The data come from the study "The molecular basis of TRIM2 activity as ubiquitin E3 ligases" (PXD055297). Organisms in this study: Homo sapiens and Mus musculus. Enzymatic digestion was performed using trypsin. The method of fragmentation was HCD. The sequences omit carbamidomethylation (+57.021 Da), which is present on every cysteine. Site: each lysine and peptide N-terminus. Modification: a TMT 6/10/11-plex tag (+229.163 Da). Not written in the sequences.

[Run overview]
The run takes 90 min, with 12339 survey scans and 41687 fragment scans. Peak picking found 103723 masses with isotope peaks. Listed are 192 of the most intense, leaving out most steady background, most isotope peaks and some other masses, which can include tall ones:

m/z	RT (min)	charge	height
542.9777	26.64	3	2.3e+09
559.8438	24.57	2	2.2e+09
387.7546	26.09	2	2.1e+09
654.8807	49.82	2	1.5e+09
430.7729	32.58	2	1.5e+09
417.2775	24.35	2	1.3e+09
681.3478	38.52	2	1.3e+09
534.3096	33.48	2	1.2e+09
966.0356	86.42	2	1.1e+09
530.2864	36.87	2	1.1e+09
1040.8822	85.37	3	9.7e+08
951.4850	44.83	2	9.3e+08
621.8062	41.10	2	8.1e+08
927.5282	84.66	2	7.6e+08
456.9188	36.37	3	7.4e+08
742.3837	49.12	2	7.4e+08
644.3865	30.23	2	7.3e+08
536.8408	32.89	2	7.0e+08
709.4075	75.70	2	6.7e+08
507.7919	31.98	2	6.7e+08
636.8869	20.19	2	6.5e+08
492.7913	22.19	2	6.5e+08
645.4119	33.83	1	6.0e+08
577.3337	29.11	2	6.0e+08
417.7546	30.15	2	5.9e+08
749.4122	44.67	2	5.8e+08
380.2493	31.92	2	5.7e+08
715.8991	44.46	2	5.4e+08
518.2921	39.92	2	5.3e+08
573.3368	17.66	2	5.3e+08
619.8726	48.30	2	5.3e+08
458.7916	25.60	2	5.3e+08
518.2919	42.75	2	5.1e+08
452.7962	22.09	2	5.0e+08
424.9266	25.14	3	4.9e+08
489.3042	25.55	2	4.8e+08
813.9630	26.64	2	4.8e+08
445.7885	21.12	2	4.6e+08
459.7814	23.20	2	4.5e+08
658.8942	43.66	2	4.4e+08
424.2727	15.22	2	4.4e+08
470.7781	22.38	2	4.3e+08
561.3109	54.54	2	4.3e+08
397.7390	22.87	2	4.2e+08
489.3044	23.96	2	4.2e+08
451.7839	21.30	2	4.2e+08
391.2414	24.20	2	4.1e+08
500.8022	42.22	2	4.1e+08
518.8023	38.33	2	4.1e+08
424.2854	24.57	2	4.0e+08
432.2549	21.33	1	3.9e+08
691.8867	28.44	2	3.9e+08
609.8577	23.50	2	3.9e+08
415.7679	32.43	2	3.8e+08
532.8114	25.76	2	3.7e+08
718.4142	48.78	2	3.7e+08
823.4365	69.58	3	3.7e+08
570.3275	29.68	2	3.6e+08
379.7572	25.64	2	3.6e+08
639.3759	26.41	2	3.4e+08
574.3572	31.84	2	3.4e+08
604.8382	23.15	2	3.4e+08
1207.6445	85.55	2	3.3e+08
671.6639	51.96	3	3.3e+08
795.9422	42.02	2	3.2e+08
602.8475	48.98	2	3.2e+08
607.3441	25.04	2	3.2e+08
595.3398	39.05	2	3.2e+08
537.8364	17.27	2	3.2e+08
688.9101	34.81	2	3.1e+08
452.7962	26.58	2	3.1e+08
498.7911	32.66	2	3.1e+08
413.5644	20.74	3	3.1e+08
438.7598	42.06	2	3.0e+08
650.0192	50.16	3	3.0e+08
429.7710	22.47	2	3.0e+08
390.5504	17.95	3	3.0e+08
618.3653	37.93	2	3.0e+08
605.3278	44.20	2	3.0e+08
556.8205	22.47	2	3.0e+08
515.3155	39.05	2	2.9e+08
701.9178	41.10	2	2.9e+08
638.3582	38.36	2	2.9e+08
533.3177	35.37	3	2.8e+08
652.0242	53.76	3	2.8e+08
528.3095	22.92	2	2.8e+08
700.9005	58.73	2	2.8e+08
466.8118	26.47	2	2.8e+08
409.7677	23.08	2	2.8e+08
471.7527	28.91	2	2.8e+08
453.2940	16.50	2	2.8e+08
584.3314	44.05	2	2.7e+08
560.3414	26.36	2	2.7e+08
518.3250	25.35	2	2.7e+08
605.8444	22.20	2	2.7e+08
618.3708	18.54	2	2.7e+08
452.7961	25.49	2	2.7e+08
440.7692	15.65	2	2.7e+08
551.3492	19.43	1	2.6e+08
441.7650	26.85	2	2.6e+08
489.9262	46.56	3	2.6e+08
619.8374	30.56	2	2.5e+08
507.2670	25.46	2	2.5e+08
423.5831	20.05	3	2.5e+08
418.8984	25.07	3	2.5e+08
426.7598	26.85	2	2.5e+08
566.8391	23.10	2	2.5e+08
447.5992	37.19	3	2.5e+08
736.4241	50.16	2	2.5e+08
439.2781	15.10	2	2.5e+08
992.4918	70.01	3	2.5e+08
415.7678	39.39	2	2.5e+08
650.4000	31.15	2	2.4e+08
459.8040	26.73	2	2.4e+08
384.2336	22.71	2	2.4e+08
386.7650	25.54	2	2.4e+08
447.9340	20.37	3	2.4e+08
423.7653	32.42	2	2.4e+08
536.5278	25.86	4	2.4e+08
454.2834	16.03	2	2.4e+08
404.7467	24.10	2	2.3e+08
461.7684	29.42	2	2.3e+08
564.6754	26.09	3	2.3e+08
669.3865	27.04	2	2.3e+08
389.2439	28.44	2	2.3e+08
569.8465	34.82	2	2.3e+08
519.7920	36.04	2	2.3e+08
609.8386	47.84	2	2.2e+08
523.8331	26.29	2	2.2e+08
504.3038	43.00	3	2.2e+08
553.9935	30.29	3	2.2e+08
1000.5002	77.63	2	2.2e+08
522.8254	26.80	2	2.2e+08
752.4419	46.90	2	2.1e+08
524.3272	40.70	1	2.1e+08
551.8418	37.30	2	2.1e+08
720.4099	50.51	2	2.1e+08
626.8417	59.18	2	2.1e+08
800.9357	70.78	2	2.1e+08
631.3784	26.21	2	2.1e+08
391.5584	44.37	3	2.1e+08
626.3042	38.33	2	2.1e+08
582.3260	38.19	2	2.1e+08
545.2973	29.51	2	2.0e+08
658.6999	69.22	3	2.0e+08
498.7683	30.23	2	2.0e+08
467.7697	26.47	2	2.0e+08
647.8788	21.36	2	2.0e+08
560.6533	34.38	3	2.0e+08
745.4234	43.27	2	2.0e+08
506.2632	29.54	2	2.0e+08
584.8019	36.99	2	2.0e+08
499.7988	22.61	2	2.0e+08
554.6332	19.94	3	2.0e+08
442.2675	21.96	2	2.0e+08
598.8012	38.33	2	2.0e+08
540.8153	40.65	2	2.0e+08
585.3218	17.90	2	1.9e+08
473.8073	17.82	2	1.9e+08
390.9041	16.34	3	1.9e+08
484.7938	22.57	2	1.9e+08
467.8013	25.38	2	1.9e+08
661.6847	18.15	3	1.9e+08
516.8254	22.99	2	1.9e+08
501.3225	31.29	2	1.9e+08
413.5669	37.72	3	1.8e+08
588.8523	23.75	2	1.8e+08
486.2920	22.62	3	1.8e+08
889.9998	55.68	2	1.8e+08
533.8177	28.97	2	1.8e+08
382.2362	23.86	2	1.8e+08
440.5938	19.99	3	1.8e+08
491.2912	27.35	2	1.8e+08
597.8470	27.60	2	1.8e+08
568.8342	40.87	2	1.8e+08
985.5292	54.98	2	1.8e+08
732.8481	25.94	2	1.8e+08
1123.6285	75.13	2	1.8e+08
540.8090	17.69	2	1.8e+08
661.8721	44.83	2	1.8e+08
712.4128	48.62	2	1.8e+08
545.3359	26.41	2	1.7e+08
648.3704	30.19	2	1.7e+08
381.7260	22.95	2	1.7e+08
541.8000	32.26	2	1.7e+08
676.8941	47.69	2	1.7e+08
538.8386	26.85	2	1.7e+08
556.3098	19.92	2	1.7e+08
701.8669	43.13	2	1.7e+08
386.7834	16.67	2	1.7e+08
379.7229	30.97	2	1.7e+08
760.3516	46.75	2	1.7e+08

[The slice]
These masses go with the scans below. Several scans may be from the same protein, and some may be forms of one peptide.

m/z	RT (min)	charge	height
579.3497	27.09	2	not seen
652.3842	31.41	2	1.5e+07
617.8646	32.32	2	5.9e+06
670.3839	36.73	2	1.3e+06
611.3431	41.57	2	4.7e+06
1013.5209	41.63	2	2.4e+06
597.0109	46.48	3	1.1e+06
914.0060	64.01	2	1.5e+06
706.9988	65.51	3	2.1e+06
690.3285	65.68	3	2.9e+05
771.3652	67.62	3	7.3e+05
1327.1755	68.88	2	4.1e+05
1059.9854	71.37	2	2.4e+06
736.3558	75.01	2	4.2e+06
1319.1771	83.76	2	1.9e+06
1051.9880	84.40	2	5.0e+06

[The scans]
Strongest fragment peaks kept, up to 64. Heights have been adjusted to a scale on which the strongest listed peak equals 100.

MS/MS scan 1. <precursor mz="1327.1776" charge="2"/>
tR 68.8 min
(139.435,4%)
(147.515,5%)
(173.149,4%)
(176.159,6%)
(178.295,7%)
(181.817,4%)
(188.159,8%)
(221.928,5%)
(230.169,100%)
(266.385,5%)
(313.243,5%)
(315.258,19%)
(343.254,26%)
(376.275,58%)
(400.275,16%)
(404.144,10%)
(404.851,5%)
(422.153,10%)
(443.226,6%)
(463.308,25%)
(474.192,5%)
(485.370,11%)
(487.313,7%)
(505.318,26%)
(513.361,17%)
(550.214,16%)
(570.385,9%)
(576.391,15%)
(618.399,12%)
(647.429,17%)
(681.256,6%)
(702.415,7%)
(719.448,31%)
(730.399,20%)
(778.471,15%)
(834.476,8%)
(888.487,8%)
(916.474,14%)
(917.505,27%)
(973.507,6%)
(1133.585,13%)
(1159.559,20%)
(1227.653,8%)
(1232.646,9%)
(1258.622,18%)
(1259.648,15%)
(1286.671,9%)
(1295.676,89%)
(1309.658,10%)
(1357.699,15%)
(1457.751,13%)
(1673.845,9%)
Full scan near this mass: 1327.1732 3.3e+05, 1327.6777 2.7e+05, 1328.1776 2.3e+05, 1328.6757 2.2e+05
Interpretation: IGLGCGEGGEVVVTDM[Oxidation]DTIEK
Confidence in the match: very high, 99%
Explained peaks:
m/z 230.169: cleaved tag
m/z 315.258: a1
m/z 343.254: b1
m/z 376.275: y1
m/z 400.275: b2
m/z 505.318: y2
m/z 513.361: b3
m/z 570.385: b4
m/z 618.399: y3
m/z 719.448: y4
m/z 834.476: y5
m/z 916.474: b7
m/z 1133.585: y8-64
m/z 1159.559: b10
m/z 1232.646: y9-64
m/z 1258.622: b11
m/z 1357.699: b12

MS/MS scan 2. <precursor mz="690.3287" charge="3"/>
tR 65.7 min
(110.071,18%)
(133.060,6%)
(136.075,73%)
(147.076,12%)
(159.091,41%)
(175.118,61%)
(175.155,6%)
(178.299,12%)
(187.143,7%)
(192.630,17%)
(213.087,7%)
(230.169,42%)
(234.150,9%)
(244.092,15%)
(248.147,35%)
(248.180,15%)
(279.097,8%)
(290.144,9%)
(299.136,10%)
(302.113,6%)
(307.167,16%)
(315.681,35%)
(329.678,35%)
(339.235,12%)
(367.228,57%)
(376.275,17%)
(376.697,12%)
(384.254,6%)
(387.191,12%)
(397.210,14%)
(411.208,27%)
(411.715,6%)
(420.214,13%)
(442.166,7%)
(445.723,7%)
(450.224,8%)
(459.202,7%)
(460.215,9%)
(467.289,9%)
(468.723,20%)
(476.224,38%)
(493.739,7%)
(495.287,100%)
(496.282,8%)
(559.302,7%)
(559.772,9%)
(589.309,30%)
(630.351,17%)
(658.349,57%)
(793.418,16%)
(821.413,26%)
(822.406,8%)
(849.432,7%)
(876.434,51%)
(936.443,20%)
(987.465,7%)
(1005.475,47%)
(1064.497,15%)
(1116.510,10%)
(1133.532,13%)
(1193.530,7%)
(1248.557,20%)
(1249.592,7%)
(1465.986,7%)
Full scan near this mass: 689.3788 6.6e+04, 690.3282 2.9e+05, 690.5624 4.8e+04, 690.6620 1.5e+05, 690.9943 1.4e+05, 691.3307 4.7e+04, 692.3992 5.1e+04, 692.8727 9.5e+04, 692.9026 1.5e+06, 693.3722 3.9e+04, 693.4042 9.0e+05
Interpretation: HQYYN[Deamidated]QEWTLWDR
Confidence in the match: very high, 99%
Explained peaks:
m/z 110.071: Imm-H
m/z 136.075: Imm-Y
m/z 159.091: Imm-W
m/z 175.118: y1
m/z 230.169: cleaved tag
m/z 244.092: int N[Deamidated]Q
m/z 248.147: b2(2+)
m/z 279.097: int YN[Deamidated]
m/z 290.144: y2
m/z 302.113: int WD
m/z 329.678: b3(2+)
m/z 339.235: a1
m/z 367.228: b1
m/z 411.208: b4(2+)
m/z 459.202: y3-17
m/z 467.289: a2
m/z 468.723: b5(2+)
m/z 476.224: y3
m/z 495.287: b2
m/z 589.309: y4
m/z 630.351: a3
m/z 658.349: b3
m/z 793.418: a4
m/z 821.413: b4
m/z 876.434: y6
m/z 936.443: b5
m/z 987.465: y7-18
m/z 1005.475: y7
m/z 1064.497: b6
m/z 1116.510: y8-17
m/z 1133.532: y8
m/z 1193.530: b7
m/z 1248.557: y9

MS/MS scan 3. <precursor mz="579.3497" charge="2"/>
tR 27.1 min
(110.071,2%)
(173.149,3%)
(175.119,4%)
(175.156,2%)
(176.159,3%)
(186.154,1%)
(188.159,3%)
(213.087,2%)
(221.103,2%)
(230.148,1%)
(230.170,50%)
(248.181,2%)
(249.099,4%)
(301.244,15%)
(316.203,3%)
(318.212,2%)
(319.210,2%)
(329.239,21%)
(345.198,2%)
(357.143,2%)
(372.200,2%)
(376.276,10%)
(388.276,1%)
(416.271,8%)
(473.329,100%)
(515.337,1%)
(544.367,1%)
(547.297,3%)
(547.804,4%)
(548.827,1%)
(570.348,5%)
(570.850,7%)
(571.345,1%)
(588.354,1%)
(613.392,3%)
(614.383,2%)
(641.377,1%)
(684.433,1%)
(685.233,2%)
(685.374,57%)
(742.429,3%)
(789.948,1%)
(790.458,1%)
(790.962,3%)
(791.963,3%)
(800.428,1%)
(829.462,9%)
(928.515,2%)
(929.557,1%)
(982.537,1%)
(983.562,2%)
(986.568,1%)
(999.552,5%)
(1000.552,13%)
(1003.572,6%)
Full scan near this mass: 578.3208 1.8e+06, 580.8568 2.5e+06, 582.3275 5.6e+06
Interpretation: VSGPDPK
Confidence in the match: high, 90%
Explained peaks:
m/z 213.087: int PD
m/z 230.170: cleaved tag
m/z 301.244: a1
m/z 329.239: b1
m/z 357.143: int SGPD
m/z 376.276: y1
m/z 388.276: a2
m/z 416.271: b2
m/z 473.329: y2
m/z 570.348: b4
m/z 588.354: y3
m/z 685.374: b5
m/z 742.429: y5
m/z 829.462: y6

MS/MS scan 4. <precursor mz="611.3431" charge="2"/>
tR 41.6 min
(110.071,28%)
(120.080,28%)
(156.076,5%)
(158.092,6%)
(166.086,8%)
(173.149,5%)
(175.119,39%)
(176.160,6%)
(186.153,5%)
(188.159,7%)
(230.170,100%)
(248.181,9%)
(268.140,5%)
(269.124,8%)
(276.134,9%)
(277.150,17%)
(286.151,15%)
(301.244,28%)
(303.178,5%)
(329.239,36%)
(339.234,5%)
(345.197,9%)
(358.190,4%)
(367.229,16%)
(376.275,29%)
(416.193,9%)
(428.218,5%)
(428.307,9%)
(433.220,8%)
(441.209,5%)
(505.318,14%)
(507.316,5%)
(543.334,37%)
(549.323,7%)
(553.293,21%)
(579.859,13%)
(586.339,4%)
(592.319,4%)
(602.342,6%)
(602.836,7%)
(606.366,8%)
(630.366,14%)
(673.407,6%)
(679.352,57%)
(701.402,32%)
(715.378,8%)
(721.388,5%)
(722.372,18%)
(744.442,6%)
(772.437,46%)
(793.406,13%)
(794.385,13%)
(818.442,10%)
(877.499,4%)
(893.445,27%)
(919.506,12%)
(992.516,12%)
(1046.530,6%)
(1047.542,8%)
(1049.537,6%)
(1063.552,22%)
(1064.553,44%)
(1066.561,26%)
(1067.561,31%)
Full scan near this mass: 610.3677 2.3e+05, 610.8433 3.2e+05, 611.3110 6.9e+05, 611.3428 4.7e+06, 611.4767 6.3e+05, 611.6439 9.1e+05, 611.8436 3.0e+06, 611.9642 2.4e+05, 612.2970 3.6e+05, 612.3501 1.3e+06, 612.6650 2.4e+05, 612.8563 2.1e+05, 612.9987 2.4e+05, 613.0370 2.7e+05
Interpretation: VVDSAAFQR
Confidence in the match: very high, 99%
Explained peaks:
m/z 120.080: Imm-F
m/z 158.092: y1-17
m/z 175.119: y1
m/z 230.170: cleaved tag
m/z 276.134: int FQ
m/z 286.151: y2-17
m/z 301.244: a1
m/z 303.178: y2
m/z 329.239: b1
m/z 428.307: b2
m/z 433.220: y3-17
m/z 543.334: b3
m/z 592.319: y5
m/z 602.342: prec-18(2+)
m/z 602.836: prec-17(2+)
m/z 630.366: b4
m/z 673.407: a5
m/z 679.352: y6
m/z 701.402: b5
m/z 744.442: a6
m/z 772.437: b6
m/z 794.385: y7
m/z 893.445: y8
m/z 919.506: b7

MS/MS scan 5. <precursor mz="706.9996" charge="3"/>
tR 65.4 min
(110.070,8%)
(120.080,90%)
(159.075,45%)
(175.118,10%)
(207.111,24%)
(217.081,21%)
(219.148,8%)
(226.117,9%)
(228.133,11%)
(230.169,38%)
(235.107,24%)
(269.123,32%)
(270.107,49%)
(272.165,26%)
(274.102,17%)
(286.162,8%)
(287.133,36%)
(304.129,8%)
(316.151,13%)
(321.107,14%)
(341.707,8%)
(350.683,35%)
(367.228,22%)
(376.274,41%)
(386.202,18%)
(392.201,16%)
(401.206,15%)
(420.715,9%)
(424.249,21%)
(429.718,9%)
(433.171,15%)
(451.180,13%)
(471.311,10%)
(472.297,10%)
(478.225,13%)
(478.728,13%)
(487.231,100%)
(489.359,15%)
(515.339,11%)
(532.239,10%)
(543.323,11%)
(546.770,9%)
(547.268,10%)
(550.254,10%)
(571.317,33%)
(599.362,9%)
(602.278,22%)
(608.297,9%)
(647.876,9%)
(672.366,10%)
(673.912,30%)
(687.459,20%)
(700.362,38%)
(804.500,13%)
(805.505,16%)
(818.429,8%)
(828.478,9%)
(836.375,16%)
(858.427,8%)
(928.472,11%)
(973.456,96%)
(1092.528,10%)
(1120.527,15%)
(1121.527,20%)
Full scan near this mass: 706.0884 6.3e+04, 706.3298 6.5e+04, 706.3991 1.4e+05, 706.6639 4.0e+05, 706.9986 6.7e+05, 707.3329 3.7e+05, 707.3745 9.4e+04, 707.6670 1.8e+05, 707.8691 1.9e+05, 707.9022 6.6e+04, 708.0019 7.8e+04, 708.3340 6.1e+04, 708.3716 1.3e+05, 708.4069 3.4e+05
Interpretation: HGFETGDFVSFSEVQGM[Oxidation]
Confidence in the match: high, 90%
Explained peaks:
m/z 110.070: Imm-H
m/z 120.080: Imm-F
m/z 159.075: y2-64
m/z 207.111: int SF-28
m/z 217.081: int SE
m/z 228.133: int VQ
m/z 230.169: cleaved tag
m/z 235.107: int SF
m/z 274.102: int TGD
m/z 286.162: b3(2+)
m/z 287.133: y3-64
m/z 316.151: int SEV
m/z 350.683: b4(2+)
m/z 367.228: b1
m/z 386.202: y4-64
m/z 392.201: b5-18(2+)
m/z 401.206: b5(2+)
m/z 420.715: b6-18(2+)
m/z 424.249: b2
m/z 429.718: b6(2+)
m/z 433.171: y4-17
m/z 451.180: int SFSE
m/z 478.225: b7-18(2+)
m/z 478.728: b7-18(2+) isotope
m/z 487.231: b7(2+)
m/z 543.323: a3
m/z 571.317: b3
m/z 602.278: y6-64
m/z 672.366: a4
m/z 700.362: b4
m/z 836.375: y8-64
m/z 858.427: b6
m/z 973.456: b7
m/z 1092.528: a8
m/z 1120.527: b8
m/z 1121.527: b8 isotope

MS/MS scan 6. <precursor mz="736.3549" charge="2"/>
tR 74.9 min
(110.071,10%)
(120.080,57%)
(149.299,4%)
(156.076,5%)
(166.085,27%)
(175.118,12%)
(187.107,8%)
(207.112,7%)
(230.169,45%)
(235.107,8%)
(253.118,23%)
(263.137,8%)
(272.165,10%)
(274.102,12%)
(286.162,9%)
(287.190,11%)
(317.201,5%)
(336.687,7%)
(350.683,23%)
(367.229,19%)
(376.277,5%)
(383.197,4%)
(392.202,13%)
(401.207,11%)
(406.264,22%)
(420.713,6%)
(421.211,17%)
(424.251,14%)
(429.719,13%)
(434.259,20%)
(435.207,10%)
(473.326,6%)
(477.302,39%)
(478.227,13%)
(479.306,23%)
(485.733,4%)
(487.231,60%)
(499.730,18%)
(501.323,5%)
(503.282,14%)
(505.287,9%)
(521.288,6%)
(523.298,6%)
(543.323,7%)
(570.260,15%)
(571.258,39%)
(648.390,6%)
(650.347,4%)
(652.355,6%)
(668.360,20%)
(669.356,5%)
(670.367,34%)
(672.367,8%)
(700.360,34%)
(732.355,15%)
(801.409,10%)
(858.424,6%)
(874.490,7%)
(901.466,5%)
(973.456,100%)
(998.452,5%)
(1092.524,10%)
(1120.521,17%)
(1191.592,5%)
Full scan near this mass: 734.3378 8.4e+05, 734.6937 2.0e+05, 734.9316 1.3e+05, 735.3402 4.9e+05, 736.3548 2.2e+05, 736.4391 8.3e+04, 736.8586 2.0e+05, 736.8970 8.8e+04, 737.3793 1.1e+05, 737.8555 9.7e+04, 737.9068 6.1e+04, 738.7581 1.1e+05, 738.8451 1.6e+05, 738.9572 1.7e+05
Compared with scan 5, the neutral mass is about 647.28 Da lighter. Shared peaks include scan 5's b2, b4, b5(2+), b6, b6(2+), b7, b7(2+) and b8.
Interpretation: HGFETGDFVSF
Confidence in the match: very high, 99%
Explained peaks:
m/z 110.071: Imm-H
m/z 120.080: Imm-F
m/z 166.085: y1
m/z 187.107: int VS
m/z 230.169: cleaved tag
m/z 235.107: y2-18
m/z 253.118: y2
m/z 274.102: int TGD
m/z 367.229: b1
m/z 392.202: b5-18(2+)
m/z 401.207: b5(2+)
m/z 420.713: b6-18(2+)
m/z 424.251: b2
m/z 429.719: b6(2+)
m/z 478.227: b7-18(2+)
m/z 487.231: b7(2+)
m/z 543.323: a3
m/z 672.367: a4
m/z 700.360: b4
m/z 801.409: b5
m/z 858.424: b6
m/z 973.456: b7
m/z 1092.524: a8
m/z 1120.521: b8

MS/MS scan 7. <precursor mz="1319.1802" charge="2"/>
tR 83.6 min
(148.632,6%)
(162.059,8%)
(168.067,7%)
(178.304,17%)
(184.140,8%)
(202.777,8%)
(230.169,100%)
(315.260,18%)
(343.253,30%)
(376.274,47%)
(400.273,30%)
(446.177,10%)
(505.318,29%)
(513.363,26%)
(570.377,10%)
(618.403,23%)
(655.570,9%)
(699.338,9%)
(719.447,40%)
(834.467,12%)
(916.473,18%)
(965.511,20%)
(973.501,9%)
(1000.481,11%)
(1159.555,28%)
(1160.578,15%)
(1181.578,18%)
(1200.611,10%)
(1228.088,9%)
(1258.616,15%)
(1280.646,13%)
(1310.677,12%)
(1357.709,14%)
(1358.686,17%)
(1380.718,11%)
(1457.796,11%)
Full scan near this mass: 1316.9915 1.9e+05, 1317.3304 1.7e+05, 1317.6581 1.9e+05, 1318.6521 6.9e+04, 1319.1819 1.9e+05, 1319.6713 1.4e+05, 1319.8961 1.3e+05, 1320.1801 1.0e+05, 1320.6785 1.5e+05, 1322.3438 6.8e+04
Against scan 1, this peptide measures about 15.99 Da lighter. Shared peaks include that scan's b10, b11, b12, y1, y2, y3, y4 and y5.
Interpretation: IGLGCGEGGEVVVTDMDTIEK
Confidence in the match: very high, 99%
Explained peaks:
m/z 230.169: cleaved tag
m/z 315.260: a1
m/z 343.253: b1
m/z 376.274: y1
m/z 400.273: b2
m/z 505.318: y2
m/z 513.363: b3
m/z 570.377: b4
m/z 618.403: y3
m/z 719.447: y4
m/z 834.467: y5
m/z 916.473: b7
m/z 965.511: y6
m/z 973.501: b8
m/z 1159.555: b10
m/z 1181.578: y8
m/z 1258.616: b11
m/z 1280.646: y9
m/z 1310.677: prec-17(2+)
m/z 1357.709: b12

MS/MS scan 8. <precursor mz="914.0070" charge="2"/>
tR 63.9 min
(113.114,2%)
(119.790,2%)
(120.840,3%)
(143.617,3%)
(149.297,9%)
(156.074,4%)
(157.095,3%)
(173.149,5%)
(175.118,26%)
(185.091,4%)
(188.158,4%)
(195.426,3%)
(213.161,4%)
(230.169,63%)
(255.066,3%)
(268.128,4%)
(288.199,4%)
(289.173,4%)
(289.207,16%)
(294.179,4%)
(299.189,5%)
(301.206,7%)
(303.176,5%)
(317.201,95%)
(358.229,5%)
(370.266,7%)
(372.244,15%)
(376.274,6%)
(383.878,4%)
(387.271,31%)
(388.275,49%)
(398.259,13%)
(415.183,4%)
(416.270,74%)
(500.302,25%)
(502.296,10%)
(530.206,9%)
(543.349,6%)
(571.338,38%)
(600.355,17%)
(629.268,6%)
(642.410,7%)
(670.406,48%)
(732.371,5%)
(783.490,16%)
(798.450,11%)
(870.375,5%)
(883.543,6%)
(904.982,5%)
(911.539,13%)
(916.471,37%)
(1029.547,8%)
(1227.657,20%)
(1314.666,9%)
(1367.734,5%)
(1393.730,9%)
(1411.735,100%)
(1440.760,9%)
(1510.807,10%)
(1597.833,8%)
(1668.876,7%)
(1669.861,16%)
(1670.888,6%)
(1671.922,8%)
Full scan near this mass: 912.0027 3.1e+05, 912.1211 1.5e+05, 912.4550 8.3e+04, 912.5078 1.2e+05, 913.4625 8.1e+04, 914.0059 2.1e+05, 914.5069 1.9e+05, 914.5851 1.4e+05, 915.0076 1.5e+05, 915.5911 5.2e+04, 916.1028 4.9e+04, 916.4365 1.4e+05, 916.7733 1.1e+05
Interpretation: SVPSPTLPSTEDVIR
Confidence in the match: very high, 99%
Explained peaks:
m/z 157.095: int PS-28
m/z 175.118: y1
m/z 185.091: int PS
m/z 213.161: int VI
m/z 230.169: cleaved tag
m/z 288.199: y2
m/z 289.207: a1
m/z 317.201: b1
m/z 387.271: y3
m/z 388.275: a2
m/z 398.259: b2-18
m/z 415.183: int PSTE
m/z 416.270: b2
m/z 502.296: y4
m/z 530.206: int PSTED
m/z 600.355: b4
m/z 798.450: b6
m/z 883.543: a7
m/z 911.539: b7
m/z 916.471: y8
m/z 1029.547: y9
m/z 1227.657: y11
m/z 1393.730: y13-18
m/z 1411.735: y13
m/z 1510.807: y14

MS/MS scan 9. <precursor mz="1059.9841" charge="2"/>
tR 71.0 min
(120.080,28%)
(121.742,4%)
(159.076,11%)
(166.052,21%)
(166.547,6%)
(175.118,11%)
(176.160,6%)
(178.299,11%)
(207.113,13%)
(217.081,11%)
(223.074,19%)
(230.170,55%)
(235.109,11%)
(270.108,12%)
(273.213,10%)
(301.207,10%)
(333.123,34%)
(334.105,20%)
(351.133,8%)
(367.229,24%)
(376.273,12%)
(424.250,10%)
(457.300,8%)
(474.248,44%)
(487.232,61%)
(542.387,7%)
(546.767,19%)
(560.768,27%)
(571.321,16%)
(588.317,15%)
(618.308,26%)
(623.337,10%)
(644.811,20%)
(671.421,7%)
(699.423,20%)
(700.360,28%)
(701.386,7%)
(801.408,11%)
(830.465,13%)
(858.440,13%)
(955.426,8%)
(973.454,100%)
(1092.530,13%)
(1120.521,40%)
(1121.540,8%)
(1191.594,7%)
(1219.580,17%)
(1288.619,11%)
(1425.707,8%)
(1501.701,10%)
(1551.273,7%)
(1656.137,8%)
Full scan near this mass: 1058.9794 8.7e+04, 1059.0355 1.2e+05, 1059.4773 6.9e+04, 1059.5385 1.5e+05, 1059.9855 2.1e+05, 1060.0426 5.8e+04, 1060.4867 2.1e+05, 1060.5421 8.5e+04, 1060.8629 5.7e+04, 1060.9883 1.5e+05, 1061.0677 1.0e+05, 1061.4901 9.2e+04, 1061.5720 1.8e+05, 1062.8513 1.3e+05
The same neutral mass as scan 5, at another charge, but 6 min later. Shared peaks include scan 5's b1, b2, b3, b4, b6, b7 and b8.
Interpretation: HGFETGDFVSFSEVQGM[Oxidation]
Confidence in the match: very high, 99%
Explained peaks:
m/z 120.080: Imm-F
m/z 159.076: y2-64
m/z 166.052: y1
m/z 207.113: int SF-28
m/z 217.081: int SE
m/z 223.074: y2
m/z 230.170: cleaved tag
m/z 235.109: int SF
m/z 333.123: y3-18
m/z 334.105: y3-17
m/z 351.133: y3
m/z 367.229: b1
m/z 424.250: b2
m/z 560.768: b8(2+)
m/z 571.321: b3
m/z 644.811: b10-18(2+)
m/z 700.360: b4
m/z 801.408: b5
m/z 858.440: b6
m/z 973.454: b7
m/z 1092.530: a8
m/z 1120.521: b8
m/z 1191.594: a9
m/z 1219.580: b9
m/z 1288.619: b10-18

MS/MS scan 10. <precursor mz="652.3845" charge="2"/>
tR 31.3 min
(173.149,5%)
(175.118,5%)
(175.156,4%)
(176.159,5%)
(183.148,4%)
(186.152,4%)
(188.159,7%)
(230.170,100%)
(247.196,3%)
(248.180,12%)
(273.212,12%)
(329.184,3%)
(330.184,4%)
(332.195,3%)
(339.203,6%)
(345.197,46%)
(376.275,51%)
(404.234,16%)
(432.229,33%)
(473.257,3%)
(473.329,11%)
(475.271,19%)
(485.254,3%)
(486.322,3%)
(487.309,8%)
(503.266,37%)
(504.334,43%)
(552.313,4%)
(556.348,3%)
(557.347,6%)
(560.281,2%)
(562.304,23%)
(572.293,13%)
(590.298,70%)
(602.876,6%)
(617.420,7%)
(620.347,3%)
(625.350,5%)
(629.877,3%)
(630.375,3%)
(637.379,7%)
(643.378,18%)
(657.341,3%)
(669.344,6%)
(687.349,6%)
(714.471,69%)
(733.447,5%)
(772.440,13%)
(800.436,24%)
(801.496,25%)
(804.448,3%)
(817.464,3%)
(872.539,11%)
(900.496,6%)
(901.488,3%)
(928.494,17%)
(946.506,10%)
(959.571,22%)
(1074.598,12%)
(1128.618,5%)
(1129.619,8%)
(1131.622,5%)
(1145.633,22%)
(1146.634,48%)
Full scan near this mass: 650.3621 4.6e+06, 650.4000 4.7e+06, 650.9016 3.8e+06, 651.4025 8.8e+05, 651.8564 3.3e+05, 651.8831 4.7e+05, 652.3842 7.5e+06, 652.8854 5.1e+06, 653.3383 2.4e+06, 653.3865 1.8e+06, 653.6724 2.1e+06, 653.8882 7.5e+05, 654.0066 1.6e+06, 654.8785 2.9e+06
Interpretation: DSASPIQK
Confidence in the match: very high, 99%
Explained peaks:
m/z 230.170: cleaved tag
m/z 339.203: int PIQ
m/z 345.197: b1
m/z 376.275: y1
m/z 404.234: a2
m/z 432.229: b2
m/z 475.271: a3
m/z 485.254: b3-18
m/z 486.322: y2-18
m/z 487.309: y2-17
m/z 503.266: b3
m/z 504.334: y2
m/z 562.304: a4
m/z 572.293: b4-18
m/z 590.298: b4
m/z 617.420: y3
m/z 643.378: prec-18(2+)
m/z 669.344: b5-18
m/z 687.349: b5
m/z 714.471: y4
m/z 772.440: a6
m/z 800.436: b6
m/z 801.496: y5
m/z 872.539: y6
m/z 900.496: a7
m/z 928.494: b7
m/z 959.571: y7

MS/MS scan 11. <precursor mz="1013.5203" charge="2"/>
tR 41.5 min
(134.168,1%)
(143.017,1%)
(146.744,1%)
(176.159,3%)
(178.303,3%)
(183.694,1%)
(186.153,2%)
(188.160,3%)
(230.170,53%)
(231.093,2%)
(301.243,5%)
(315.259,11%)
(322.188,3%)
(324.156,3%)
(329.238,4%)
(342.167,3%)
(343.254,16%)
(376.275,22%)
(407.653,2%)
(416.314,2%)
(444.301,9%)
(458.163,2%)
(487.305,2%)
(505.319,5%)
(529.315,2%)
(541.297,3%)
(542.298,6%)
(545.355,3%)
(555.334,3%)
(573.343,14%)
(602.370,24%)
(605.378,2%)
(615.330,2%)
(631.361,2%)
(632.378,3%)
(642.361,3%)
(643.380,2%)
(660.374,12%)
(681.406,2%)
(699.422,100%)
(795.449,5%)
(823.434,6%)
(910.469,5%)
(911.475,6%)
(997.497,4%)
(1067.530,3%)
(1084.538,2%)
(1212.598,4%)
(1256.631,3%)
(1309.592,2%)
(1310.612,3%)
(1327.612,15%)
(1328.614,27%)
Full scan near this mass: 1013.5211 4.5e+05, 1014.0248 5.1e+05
Interpretation: LTESYSSSQDPPEK
Confidence in the match: very high, 99%
Explained peaks:
m/z 230.170: cleaved tag
m/z 315.259: a1
m/z 324.156: int PPE
m/z 343.254: b1
m/z 376.275: y1
m/z 444.301: b2
m/z 487.305: y2-18
m/z 505.319: y2
m/z 555.334: b3-18
m/z 573.343: b3
m/z 602.370: y3
m/z 632.378: a4
m/z 642.361: b4-18
m/z 660.374: b4
m/z 681.406: y4-18
m/z 699.422: y4
m/z 795.449: a5
m/z 823.434: b5
m/z 910.469: b6
m/z 997.497: b7
m/z 1084.538: b8
m/z 1212.598: b9
m/z 1327.612: b10

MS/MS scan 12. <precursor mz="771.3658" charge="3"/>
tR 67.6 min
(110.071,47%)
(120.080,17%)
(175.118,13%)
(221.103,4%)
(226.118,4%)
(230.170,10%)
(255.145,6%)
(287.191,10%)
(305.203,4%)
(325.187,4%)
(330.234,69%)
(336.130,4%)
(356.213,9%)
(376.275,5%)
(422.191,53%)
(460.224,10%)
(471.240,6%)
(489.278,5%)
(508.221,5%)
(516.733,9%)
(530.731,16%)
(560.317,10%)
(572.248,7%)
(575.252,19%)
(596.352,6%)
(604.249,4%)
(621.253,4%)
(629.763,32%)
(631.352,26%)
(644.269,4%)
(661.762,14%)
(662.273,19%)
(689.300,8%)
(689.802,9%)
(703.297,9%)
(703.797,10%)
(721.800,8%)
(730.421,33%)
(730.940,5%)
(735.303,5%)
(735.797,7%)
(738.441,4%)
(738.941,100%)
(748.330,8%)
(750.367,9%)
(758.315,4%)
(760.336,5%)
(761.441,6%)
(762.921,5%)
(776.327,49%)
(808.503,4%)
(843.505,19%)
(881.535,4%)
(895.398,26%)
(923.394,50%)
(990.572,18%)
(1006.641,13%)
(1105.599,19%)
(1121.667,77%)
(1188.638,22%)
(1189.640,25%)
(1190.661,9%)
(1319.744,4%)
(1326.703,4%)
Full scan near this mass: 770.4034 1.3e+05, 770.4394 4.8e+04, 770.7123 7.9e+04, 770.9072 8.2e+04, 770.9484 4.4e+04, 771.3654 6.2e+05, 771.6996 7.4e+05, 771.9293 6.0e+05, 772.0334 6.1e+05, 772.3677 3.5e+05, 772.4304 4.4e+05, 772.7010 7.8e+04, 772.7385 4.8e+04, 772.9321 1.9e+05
Interpretation: DDDSNFHM[Oxidation]DFIVAASNLR
Confidence in the match: very high, 99%
Explained peaks:
m/z 110.071: Imm-H
m/z 120.080: Imm-F
m/z 175.118: y1
m/z 230.170: cleaved tag
m/z 460.224: b2
m/z 489.278: y4
m/z 530.731: b7(2+)
m/z 560.317: y5
m/z 575.252: b3
m/z 604.249: b8(2+)
m/z 631.352: y6
m/z 644.269: b4-18
m/z 661.762: b9(2+)
m/z 730.421: y7
m/z 735.303: b10(2+)
m/z 748.330: a5
m/z 758.315: b5-18
m/z 776.327: b5
m/z 843.505: y8
m/z 895.398: a6
m/z 923.394: b6
m/z 990.572: y9
m/z 1105.599: y10
m/z 1188.638: y11-64
m/z 1189.640: y11-64 isotope

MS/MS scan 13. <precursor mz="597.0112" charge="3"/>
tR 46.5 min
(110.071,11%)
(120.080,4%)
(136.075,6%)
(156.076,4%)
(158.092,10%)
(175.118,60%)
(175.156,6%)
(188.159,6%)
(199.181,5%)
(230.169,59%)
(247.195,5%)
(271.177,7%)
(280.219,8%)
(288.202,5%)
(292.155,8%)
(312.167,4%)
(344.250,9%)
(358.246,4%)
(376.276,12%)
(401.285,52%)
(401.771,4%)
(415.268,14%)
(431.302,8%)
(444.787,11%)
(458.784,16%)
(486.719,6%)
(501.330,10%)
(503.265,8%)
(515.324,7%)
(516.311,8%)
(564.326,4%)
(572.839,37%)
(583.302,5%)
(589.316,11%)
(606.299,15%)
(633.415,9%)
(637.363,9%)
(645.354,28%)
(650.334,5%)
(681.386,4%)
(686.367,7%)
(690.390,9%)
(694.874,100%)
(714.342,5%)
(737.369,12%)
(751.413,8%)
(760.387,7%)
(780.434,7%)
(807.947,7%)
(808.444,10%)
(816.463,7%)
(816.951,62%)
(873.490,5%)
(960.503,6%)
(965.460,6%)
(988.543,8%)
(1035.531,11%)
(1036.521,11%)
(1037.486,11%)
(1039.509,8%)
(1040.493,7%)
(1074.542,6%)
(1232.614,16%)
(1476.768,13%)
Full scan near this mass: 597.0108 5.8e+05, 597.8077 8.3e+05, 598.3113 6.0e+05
Interpretation: KQNSLDEDLIR
Confidence in the match: very high, 99%
Explained peaks:
m/z 158.092: y1-17
m/z 175.118: y1
m/z 230.169: cleaved tag
m/z 271.177: y2-17
m/z 288.202: y2
m/z 358.246: b2(2+)
m/z 401.285: y3
m/z 415.268: b3(2+)
m/z 458.784: b4(2+)
m/z 515.324: b5(2+)
m/z 516.311: y4
m/z 564.326: b6-17(2+)
m/z 572.839: b6(2+)
m/z 637.363: b7(2+)
m/z 645.354: y5
m/z 686.367: b8-17(2+)
m/z 694.874: b8(2+)
m/z 751.413: b9(2+)
m/z 760.387: y6
m/z 807.947: b10(2+)
m/z 808.444: b10(2+) isotope
m/z 960.503: y8
m/z 1074.542: y9

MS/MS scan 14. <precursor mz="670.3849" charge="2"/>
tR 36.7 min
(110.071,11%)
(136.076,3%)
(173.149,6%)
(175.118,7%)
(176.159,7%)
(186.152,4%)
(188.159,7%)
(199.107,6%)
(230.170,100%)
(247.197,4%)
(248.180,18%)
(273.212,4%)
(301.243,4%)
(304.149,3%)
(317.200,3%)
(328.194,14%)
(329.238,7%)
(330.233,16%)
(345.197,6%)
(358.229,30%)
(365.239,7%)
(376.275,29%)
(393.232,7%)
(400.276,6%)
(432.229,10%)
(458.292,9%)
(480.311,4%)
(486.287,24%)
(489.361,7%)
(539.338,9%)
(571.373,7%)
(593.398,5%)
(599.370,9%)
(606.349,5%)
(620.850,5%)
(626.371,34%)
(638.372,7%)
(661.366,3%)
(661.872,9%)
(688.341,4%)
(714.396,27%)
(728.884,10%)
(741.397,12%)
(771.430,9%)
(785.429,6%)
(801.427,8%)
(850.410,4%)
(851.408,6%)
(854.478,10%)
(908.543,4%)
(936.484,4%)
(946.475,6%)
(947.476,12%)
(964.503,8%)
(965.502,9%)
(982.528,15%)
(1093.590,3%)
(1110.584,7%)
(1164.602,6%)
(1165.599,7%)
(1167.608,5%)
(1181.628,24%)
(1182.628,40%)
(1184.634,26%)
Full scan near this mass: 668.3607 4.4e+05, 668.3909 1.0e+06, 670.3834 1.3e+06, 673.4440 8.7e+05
Interpretation: QQLDSYK
Confidence in the match: very high, 99%
Explained peaks:
m/z 136.076: Imm-Y
m/z 230.170: cleaved tag
m/z 330.233: a1
m/z 358.229: b1
m/z 376.275: y1
m/z 458.292: a2
m/z 486.287: b2
m/z 539.338: y2
m/z 571.373: a3
m/z 599.370: b3
m/z 626.371: y3
m/z 661.872: prec-17(2+)
m/z 714.396: b4
m/z 741.397: y4
m/z 801.427: b5
m/z 854.478: y5
m/z 946.475: b6-18
m/z 947.476: b6-17
m/z 965.502: y6-17
m/z 982.528: y6

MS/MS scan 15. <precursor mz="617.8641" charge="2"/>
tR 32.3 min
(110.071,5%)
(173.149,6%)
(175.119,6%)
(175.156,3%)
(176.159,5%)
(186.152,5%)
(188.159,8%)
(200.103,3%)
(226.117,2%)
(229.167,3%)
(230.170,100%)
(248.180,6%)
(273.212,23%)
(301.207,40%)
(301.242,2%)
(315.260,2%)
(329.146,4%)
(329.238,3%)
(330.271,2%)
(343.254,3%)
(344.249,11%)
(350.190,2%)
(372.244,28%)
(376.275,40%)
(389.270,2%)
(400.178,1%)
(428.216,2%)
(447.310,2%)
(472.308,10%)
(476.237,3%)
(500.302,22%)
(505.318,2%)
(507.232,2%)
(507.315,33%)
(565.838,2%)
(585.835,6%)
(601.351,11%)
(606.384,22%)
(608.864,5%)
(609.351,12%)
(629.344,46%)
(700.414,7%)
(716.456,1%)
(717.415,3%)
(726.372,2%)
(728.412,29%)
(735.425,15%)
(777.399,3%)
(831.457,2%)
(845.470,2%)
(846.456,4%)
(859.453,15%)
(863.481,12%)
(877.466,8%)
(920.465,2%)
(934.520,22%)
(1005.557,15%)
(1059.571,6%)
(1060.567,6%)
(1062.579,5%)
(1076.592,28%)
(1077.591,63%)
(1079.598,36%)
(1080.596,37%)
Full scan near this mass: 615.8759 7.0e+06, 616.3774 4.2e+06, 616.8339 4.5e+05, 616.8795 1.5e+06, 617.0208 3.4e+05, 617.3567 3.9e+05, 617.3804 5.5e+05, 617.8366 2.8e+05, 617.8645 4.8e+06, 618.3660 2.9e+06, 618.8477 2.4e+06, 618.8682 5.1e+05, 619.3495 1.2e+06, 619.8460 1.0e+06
Interpretation: AAQEVMK
Confidence in the match: very high, 99%
Explained peaks:
m/z 200.103: int AQ
m/z 230.170: cleaved tag
m/z 273.212: a1
m/z 301.207: b1
m/z 329.146: int AQE
m/z 344.249: a2
m/z 372.244: b2
m/z 376.275: y1
m/z 428.216: int AQEV
m/z 472.308: a3
m/z 500.302: b3
m/z 507.315: y2
m/z 601.351: a4
m/z 606.384: y3
m/z 608.864: prec-18(2+)
m/z 609.351: prec-17(2+)
m/z 629.344: b4
m/z 700.414: a5
m/z 717.415: y4-18
m/z 728.412: b5
m/z 735.425: y4
m/z 831.457: a6
m/z 845.470: y5-18
m/z 846.456: y5-17
m/z 859.453: b6
m/z 863.481: y5
m/z 934.520: y6

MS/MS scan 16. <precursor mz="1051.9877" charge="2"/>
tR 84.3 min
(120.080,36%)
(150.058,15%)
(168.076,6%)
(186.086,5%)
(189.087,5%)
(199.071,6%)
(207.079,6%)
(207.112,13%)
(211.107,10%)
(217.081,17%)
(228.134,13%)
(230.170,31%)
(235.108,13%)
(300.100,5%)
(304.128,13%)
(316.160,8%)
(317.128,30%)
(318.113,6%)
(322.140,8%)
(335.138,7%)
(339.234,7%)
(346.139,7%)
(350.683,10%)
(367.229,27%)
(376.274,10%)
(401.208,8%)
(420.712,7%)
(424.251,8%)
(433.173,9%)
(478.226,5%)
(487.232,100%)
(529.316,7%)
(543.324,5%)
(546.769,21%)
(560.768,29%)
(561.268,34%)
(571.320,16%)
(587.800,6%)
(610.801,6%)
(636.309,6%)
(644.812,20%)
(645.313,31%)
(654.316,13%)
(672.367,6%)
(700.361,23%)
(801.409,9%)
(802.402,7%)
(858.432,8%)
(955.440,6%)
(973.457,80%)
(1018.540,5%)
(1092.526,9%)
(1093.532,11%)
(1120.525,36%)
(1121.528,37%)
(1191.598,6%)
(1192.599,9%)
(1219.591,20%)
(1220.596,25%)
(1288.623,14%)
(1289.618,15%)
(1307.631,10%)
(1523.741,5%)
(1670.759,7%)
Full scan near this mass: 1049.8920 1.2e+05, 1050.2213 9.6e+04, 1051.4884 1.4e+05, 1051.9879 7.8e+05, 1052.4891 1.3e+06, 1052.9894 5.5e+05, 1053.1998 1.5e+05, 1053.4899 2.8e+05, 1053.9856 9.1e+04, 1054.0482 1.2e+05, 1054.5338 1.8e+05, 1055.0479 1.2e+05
Compared with scan 9, the neutral mass is about 15.99 Da lighter. Shared peaks include that scan's b3, b4, b5, b6, b7, b8, b8(2+) and b9. Moved by the same mass: scan 9's y1 to 150.058, y2 to 207.079, y3 to 335.138.
Interpretation: HGFETGDFVSFSEVQGM
Confidence in the match: very high, 99%
Explained peaks:
m/z 120.080: Imm-F
m/z 150.058: y1
m/z 207.079: y2
m/z 230.170: cleaved tag
m/z 304.128: int SFS-18
m/z 317.128: y3-18
m/z 318.113: y3-17
m/z 322.140: int SFS
m/z 335.138: y3
m/z 339.234: a1
m/z 367.229: b1
m/z 424.251: b2
m/z 543.324: a3
m/z 560.768: b8(2+)
m/z 561.268: b8(2+) isotope
m/z 571.320: b3
m/z 644.812: b10-18(2+)
m/z 645.313: b10-18(2+) isotope
m/z 672.367: a4
m/z 700.361: b4
m/z 801.409: b5
m/z 858.432: b6
m/z 955.440: b7-18
m/z 973.457: b7
m/z 1092.526: a8
m/z 1093.532: a8 isotope
m/z 1120.525: b8
m/z 1121.528: b8 isotope
m/z 1191.598: a9
m/z 1219.591: b9
m/z 1220.596: b9 isotope
m/z 1288.623: b10-18
m/z 1289.618: b10-18 isotope

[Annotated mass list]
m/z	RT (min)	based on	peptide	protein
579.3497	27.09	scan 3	VSGPDPK	Uba1
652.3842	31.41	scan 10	DSASPIQK	Tcof1
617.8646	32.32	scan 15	AAQEVMK	Uba1 (or a close relative)
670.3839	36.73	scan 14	QQLDSYK	Uba1
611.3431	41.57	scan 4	VVDSAAFQR	Srprb
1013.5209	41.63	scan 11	LTESYSSSQDPPEK	Uba1 (or a close relative)
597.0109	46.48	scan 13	KQNSLDEDLIR	Uba1
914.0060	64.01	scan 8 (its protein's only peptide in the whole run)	SVPSPTLPSTEDVIR	Git2 (rests on one peptide)
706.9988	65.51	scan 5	HGFETGDFVSFSEVQGM[Oxidation]	Uba1
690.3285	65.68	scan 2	HQYYN[Deamidated]QEWTLWDR	Uba1
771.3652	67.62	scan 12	DDDSNFHM[Oxidation]DFIVAASNLR	Uba1 (or a close relative)
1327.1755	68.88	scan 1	IGLGCGEGGEVVVTDM[Oxidation]DTIEK	Uba1
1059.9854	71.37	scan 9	HGFETGDFVSFSEVQGM[Oxidation]	Uba1
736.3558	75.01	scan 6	HGFETGDFVSF	Uba1
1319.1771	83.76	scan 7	IGLGCGEGGEVVVTDMDTIEK	Uba1
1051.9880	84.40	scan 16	HGFETGDFVSFSEVQGM	Uba1

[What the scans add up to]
- Scans 1, 2, 3, 5, 6, 7, 9, 11, 12, 13, 14, 15 and 16: 10 peptides of Ubiquitin-like modifier-activating enzyme 1 (Uba1, Q02053). These scans cover residues 12-18, 240-256, 374-384, 405-411, 490-510, 614-627, 852-869, 917-923 and 945-957 of its 1058 residues. 3 of the peptides could also come from a close relative.